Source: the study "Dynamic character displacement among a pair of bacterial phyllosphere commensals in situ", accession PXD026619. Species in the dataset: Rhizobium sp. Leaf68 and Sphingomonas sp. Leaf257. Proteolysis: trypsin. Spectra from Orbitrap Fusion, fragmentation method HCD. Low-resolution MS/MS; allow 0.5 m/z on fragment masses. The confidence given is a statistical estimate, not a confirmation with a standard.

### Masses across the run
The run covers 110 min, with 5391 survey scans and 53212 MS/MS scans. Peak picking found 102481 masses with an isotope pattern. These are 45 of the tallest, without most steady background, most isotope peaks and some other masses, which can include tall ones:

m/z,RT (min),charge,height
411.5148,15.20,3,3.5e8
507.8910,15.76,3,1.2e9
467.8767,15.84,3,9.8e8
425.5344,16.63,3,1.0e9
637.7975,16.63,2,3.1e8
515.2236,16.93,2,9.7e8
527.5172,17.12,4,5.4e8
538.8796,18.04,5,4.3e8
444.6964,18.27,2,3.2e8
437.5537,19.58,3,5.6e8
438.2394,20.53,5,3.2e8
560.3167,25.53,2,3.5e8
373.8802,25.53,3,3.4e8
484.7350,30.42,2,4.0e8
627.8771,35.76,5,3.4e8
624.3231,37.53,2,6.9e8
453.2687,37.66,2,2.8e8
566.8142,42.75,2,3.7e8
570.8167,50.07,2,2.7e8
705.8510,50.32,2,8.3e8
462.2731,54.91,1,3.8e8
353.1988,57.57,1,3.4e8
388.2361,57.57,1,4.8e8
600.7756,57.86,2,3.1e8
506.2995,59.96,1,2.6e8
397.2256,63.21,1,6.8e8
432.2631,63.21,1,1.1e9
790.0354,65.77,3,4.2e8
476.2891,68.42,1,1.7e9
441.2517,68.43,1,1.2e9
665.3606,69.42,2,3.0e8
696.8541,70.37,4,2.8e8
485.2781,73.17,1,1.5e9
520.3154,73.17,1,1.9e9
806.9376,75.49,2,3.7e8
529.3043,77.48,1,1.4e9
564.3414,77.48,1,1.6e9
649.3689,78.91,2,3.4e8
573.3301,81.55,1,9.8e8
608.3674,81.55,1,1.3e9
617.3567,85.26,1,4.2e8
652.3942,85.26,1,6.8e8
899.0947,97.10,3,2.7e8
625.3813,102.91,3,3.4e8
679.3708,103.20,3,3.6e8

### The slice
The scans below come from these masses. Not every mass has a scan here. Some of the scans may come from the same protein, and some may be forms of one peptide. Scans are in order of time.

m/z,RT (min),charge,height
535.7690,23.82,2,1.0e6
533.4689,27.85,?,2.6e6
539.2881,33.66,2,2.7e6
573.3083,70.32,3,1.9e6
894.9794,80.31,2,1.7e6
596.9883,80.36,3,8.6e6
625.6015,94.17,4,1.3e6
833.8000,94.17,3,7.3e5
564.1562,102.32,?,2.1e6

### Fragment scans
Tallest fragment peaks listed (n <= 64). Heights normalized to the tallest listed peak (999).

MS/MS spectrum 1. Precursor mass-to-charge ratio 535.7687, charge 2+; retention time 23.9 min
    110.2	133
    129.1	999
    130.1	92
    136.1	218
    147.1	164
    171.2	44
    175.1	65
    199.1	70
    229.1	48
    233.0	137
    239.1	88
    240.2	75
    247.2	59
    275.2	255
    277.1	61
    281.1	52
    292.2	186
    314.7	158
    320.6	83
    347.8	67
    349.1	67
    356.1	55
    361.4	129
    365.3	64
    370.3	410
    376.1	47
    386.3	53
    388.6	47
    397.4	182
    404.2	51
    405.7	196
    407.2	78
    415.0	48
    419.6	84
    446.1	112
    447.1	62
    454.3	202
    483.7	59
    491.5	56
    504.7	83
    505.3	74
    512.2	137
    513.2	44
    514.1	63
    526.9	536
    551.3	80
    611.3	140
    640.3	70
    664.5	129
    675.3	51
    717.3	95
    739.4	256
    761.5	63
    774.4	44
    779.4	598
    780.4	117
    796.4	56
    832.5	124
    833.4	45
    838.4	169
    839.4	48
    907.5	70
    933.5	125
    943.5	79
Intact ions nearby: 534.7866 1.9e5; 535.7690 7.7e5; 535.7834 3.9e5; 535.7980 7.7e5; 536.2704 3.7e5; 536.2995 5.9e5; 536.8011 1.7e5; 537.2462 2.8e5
Annotated peaks: none
Likeliest peptide: unidentified

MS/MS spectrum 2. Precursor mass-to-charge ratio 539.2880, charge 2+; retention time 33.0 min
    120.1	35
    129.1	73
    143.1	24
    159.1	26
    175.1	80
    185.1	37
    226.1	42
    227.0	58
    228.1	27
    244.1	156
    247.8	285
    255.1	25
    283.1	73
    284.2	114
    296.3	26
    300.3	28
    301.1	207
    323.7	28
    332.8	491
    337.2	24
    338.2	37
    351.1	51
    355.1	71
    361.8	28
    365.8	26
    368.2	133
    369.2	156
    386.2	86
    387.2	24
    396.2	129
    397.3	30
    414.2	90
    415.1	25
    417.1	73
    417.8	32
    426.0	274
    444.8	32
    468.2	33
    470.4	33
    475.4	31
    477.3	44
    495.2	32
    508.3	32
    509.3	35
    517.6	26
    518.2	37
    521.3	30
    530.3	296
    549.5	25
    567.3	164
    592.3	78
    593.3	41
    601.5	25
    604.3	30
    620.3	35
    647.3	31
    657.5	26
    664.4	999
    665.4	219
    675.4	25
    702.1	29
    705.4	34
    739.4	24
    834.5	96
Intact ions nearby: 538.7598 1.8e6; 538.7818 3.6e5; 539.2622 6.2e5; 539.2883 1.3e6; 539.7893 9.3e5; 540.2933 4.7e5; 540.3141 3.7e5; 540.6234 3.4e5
Annotated peaks: 175.1 (y1 +R), 664.4 (y6), 332.8 (y6²⁺), 834.5 (y8 +AV), 129.1 (b2 +GA), 244.1 (b3 +D), 414.2 (b5 +AV), 647.3 (y6-NH3), 226.1 (b3-H2O), 396.2 (b5-H2O), 386.2 (a5), 530.3 (parent-H2O²⁺), 120.1 (Imm-F), 397.3 (b5-H2O+i), 415.1 (b5+i), 665.4 (y6+i)
Likeliest peptide: GADAVAALFSR
Chance of being right: 65%
Source protein: HNH endonuclease (A4A59_20915, A0A154IH23, Rhizobium leguminosarum), if the peptide is right

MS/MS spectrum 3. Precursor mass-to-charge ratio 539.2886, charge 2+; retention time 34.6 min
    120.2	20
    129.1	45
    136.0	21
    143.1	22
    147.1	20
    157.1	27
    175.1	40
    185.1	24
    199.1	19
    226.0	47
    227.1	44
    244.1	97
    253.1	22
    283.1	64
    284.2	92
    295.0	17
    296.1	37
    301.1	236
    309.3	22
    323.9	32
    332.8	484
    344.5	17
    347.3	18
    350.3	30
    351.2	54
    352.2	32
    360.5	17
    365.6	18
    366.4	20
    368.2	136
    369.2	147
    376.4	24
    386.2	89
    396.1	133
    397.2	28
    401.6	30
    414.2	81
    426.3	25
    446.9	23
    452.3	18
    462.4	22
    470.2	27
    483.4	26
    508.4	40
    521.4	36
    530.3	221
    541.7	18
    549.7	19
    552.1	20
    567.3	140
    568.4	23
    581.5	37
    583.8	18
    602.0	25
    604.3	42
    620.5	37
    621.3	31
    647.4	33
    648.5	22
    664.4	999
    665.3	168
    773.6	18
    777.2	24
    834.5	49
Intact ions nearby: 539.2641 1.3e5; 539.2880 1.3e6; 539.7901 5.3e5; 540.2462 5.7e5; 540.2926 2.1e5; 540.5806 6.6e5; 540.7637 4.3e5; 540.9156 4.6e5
Annotated peaks: 175.1 (y1 +R), 664.4 (y6), 332.8 (y6²⁺), 834.5 (y8 +AV), 129.1 (b2 +GA), 244.1 (b3 +D), 414.2 (b5 +AV), 157.1 (y1-H2O), 647.4 (y6-NH3), 226.0 (b3-H2O), 396.1 (b5-H2O), 386.2 (a5), 530.3 (parent-H2O²⁺), 397.2 (b5-H2O+i), 665.3 (y6+i)
Likeliest peptide: GADAVAALFSR
Chance of being right: 30%
Source protein: HNH endonuclease (A4A59_20915, A0A154IH23, Rhizobium leguminosarum), if the peptide is right

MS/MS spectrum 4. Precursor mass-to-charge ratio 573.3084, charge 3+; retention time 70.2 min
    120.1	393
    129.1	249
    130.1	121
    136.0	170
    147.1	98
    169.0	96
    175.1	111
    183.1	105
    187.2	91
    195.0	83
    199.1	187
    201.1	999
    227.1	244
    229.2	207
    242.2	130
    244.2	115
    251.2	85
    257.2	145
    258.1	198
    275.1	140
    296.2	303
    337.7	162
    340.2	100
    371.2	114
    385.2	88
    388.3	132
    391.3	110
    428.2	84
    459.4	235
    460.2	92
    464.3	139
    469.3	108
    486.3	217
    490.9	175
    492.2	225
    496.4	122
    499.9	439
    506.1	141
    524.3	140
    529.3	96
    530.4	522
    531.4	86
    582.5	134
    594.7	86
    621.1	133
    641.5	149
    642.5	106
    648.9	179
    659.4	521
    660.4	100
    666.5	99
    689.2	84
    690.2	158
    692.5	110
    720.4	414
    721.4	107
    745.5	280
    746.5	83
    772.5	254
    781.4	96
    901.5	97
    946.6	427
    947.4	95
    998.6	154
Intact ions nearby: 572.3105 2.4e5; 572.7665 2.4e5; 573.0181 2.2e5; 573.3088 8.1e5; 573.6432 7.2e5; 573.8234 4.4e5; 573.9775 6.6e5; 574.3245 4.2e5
Annotated peaks: 147.1 (y1 +K), 275.1 (y2 +Q), 388.3 (y3 +L), 459.4 (y4 +A), 530.4 (y5 +A), 659.4 (y6 +E), 772.5 (y7 +I), 901.5 (y8 +E), 998.6 (y9 +P), 499.9 (y9²⁺), 745.5 (y14²⁺), 229.2 (b2 +DL), 524.3 (b5 +TGH), 720.4 (b7 +PV), 946.6 (b9 +PE), 129.1 (y1-H2O), 257.2 (y2-H2O), 371.2 (y3-NH3), 641.5 (y6-H2O), 201.1 (a2), 460.2 (y4+i), 531.4 (y5+i), 660.4 (y6+i), 721.4 (b7+i), 947.4 (b9+i)
Likeliest peptide: DLTGHPVPEIEAALQK
Chance of being right: 99%
Source protein: Host attachment protein (NS319_01850, A0A147I7I0, Sphingomonas sanguinis)

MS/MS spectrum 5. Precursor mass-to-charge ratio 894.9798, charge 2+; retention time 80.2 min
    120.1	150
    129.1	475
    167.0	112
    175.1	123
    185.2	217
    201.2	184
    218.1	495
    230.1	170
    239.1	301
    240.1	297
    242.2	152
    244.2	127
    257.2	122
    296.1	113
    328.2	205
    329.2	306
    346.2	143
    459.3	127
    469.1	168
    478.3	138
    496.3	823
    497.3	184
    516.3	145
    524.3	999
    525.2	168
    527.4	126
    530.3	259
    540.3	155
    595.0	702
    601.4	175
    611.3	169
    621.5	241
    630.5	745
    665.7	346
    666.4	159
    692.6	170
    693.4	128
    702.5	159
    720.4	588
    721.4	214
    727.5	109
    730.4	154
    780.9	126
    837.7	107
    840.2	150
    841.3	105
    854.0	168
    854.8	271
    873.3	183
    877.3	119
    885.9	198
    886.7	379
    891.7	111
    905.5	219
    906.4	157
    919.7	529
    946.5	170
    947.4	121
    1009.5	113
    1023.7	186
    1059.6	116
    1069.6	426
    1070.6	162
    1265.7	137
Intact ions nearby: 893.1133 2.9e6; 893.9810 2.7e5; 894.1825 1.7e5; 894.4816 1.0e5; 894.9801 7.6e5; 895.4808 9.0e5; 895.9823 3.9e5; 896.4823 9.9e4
Compared with scan 4, this peptide measures about 71.04 Da heavier. Shared peaks include scan 4's b5, b7 and b9. Moved by the same mass: scan 4's y1 to 218.1 (y2 here), y2 to 346.2 (y3 here), y3 to 459.3 (y4 here), y4 to 530.3 (y5 here), y5 to 601.4 (y6 here).
Annotated peaks: 218.1 (y2 +KA), 346.2 (y3 +Q), 459.3 (y4 +L), 530.3 (y5 +A), 601.4 (y6 +A), 730.4 (y7 +E), 1069.6 (y10 +PEI), 1265.7 (y12 +PV), 780.9 (y15²⁺ +TGH), 837.7 (y16²⁺ +L), 524.3 (b5), 720.4 (b7 +PV), 946.5 (b9 +PE), 1059.6 (b10 +I), 595.0 (b11²⁺ +E), 630.5 (b12²⁺ +A), 328.2 (y3-H2O), 329.2 (y3-NH3), 496.3 (a5), 201.2 (a2 or y2-NH3), 885.9 (parent-H2O²⁺), 525.2 (b5+i), 721.4 (b7+i), 947.4 (b9+i), 1070.6 (y10+i)
Likeliest peptide: DLTGHPVPEIEAALQKA
Chance of being right: 99%
Source protein: Host attachment protein (NS319_01850, A0A147I7I0, Sphingomonas sanguinis)

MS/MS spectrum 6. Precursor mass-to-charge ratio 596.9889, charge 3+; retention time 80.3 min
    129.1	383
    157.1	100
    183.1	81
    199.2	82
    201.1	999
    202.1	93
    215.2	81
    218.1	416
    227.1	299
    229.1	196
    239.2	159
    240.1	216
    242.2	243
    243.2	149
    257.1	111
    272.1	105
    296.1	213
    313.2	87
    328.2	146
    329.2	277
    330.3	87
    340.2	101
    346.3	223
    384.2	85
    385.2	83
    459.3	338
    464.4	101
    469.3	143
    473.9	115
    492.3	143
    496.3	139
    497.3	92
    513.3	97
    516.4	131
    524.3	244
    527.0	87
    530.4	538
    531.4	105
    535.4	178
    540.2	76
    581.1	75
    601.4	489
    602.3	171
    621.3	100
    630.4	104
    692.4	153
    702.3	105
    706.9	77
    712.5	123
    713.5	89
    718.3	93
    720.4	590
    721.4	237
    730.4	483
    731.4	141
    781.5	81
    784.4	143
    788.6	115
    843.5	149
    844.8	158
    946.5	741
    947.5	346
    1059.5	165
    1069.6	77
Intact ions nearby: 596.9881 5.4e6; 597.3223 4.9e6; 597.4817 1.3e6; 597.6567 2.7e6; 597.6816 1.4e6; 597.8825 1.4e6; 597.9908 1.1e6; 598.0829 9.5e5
Same neutral mass as scan 5, at another charge and at about the same time. The peaks in common include scan 5's b10, b12²⁺, y2, y3, y4, y6, y7 and y10.
Annotated peaks: 218.1 (y2 +KA), 346.3 (y3 +Q), 459.3 (y4 +L), 601.4 (y6 +AA), 730.4 (y7 +E), 843.5 (y8 +I), 1069.6 (y10 +PE), 535.4 (y10²⁺), 229.1 (b2 +DL), 524.3 (b5 +TGH), 621.3 (b6 +P), 720.4 (b7 +V), 946.5 (b9 +PE), 473.9 (b9²⁺), 1059.5 (b10 +I), 630.4 (b12²⁺ +EA), 328.2 (y3-H2O), 329.2 (y3-NH3), 513.3 (y5-NH3), 201.1 (a2), 496.3 (a5), 692.4 (a7), 530.4 (y5 or b10²⁺), 602.3 (y6+i), 721.4 (b7+i), 731.4 (y7+i), 947.5 (b9+i)
Likeliest peptide: DLTGHPVPEIEAALQKA
Chance of being right: 99%
Source protein: Host attachment protein (NS319_01850, A0A147I7I0, Sphingomonas sanguinis)

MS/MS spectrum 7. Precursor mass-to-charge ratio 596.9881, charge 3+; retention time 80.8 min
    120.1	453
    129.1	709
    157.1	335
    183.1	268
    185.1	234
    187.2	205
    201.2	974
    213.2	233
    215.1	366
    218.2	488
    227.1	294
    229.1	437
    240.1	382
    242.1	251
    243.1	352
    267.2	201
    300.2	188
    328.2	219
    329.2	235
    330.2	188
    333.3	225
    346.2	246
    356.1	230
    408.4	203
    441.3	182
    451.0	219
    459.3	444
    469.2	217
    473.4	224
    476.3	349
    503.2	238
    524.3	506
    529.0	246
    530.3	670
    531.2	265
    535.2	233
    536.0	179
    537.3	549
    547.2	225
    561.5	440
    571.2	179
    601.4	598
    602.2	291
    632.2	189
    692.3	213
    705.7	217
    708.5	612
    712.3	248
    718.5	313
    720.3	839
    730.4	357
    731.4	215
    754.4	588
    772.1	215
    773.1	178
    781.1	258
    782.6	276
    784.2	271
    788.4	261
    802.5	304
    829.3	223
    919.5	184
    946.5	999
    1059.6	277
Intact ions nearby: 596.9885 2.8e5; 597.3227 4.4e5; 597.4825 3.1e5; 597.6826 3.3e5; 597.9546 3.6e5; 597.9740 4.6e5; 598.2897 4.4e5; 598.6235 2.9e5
The same precursor as scan 6. Recurring here: that scan's b9, b10, y2, y3, y4, y6, y7 and y10²⁺.
Annotated peaks: 218.2 (y2 +KA), 346.2 (y3 +Q), 459.3 (y4 +L), 530.3 (y5 +A), 601.4 (y6 +A), 730.4 (y7 +E), 535.2 (y10²⁺ +PEI), 781.1 (y15²⁺), 229.1 (b2 +DL), 524.3 (b5 +TGH), 720.3 (b7 +PV), 946.5 (b9 +PE), 1059.6 (b10 +I), 328.2 (y3-H2O), 329.2 (y3-NH3), 441.3 (y4-H2O), 201.2 (a2), 692.3 (a7), 531.2 (y5+i), 602.2 (y6+i), 731.4 (y7+i)
Likeliest peptide: DLTGHPVPEIEAALQKA
Chance of being right: 99%
Source protein: Host attachment protein (NS319_01850, A0A147I7I0, Sphingomonas sanguinis)

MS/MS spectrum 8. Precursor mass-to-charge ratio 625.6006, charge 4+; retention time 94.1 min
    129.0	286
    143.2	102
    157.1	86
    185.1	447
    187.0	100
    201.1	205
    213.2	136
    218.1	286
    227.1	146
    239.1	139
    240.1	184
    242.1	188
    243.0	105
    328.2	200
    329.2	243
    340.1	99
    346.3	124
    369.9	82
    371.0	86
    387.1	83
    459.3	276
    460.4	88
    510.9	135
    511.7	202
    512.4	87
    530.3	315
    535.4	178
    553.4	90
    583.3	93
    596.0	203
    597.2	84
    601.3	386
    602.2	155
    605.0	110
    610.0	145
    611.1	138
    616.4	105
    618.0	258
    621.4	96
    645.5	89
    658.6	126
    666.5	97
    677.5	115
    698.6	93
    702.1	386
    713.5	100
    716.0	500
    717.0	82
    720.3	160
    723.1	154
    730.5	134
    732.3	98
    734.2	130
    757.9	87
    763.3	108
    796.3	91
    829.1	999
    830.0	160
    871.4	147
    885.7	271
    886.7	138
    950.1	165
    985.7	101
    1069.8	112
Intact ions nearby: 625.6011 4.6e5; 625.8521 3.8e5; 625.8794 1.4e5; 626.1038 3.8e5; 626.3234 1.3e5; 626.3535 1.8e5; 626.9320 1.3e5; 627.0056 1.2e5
Relative to scan 5, the neutral mass is about 710.43 Da heavier. The peaks in common include scan 5's y2, y3, y4, y5 and y6.
Annotated peaks: 218.1 (y2 +KA), 346.3 (y3 +Q), 459.3 (y4 +L), 530.3 (y5 +A), 601.3 (y6 +A), 535.4 (y10²⁺), 702.1 (y13²⁺ +HPV), 763.3 (y22³⁺), 796.3 (y23³⁺ +V), 213.2 (b2 +LV), 583.3 (b6), 618.0 (b12²⁺), 666.5 (b13²⁺ +P), 716.0 (b14²⁺ +V), 829.1 (b16²⁺ +PE), 885.7 (b17²⁺ +I), 201.1 (y2-NH3), 328.2 (y3-H2O), 185.1 (a2), 242.1 (a3), 512.4 (b5 or y5-H2O), 730.5 (y7 or y14²⁺), 950.1 (b18²⁺ or y18-H2O²⁺), 985.7 (b19²⁺ or y19-H2O²⁺), 621.4 (parent-H2O⁴⁺), 460.4 (y4+i), 602.2 (y6+i)
Likeliest peptide: LVGELAKDLTGHPVPEIEAALQKA
Chance of being right: 99%
Source protein: Host attachment protein (NS319_01850, A0A147I7I0, Sphingomonas sanguinis)

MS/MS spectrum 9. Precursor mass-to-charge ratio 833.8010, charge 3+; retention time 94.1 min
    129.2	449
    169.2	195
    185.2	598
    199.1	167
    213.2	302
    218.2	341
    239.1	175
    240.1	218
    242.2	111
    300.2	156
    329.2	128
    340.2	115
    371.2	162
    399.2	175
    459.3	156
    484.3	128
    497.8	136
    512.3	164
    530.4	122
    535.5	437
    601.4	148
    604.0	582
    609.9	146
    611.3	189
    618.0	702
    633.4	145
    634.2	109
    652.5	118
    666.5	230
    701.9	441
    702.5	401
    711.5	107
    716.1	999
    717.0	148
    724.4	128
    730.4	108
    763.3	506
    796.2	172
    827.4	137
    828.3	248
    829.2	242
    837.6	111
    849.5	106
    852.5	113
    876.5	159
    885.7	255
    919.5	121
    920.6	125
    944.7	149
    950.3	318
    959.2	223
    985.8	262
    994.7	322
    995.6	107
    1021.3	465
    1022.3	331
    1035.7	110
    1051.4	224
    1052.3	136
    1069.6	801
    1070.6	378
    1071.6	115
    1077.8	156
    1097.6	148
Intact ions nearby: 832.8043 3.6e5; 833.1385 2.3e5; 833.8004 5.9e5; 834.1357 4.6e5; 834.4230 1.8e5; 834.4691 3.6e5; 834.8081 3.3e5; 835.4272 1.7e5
Same neutral mass as scan 8, at another charge and at about the same time. Recurring here: scan 8's b17²⁺, y2, y4, y5, y6, y10²⁺, y13²⁺ and y22³⁺.
Annotated peaks: 218.2 (y2 +KA), 459.3 (y4 +LQ), 530.4 (y5 +A), 601.4 (y6 +A), 1069.6 (y10), 535.5 (y10²⁺), 633.4 (y12²⁺ +PV), 701.9 (y13²⁺ +H), 837.6 (y16²⁺ +LTG), 959.2 (y18²⁺ +KD), 994.7 (y19²⁺ +A), 1051.4 (y20²⁺ +L), 763.3 (y22³⁺ +GE), 213.2 (b2 +LV), 399.2 (b4 +GE), 512.3 (b5 +L), 711.5 (b7 +AK), 1097.6 (b11), 618.0 (b12²⁺ +H), 666.5 (b13²⁺ +P), 716.1 (b14²⁺ +V), 885.7 (b17²⁺ +PEI), 950.3 (b18²⁺ +E), 1021.3 (b20²⁺ +AA), 1077.8 (b21²⁺ +L), 329.2 (y3-NH3), 185.2 (a2), 242.2 (a3), 484.3 (a5), 730.4 (y7 or y14²⁺), 985.8 (b19²⁺ or y19-H2O²⁺), 1070.6 (y10+i)
Likeliest peptide: LVGELAKDLTGHPVPEIEAALQKA
Chance of being right: 99%
Source protein: Host attachment protein (NS319_01850, A0A147I7I0, Sphingomonas sanguinis)

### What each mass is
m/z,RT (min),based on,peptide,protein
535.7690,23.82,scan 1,not assigned,-
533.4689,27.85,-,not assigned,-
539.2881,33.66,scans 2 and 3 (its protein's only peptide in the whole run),GADAVAALFSR (uncertain),"HNH endonuclease (A0A154IH23), if the peptide is right (rests on one peptide)"
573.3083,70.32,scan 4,DLTGHPVPEIEAALQK,Host attachment protein (A0A147I7I0)
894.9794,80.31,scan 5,DLTGHPVPEIEAALQKA,Host attachment protein (A0A147I7I0)
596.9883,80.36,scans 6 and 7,DLTGHPVPEIEAALQKA,Host attachment protein (A0A147I7I0)
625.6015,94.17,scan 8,LVGELAKDLTGHPVPEIEAALQKA,Host attachment protein (A0A147I7I0)
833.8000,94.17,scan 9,LVGELAKDLTGHPVPEIEAALQKA,Host attachment protein (A0A147I7I0)
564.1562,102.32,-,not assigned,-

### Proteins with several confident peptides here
- Scans 4, 5, 6, 7, 8 and 9: 3 peptides of Host attachment protein (NS319_01850, A0A147I7I0, Sphingomonas sanguinis). These scans cover residues 120-143 of its 143 residues.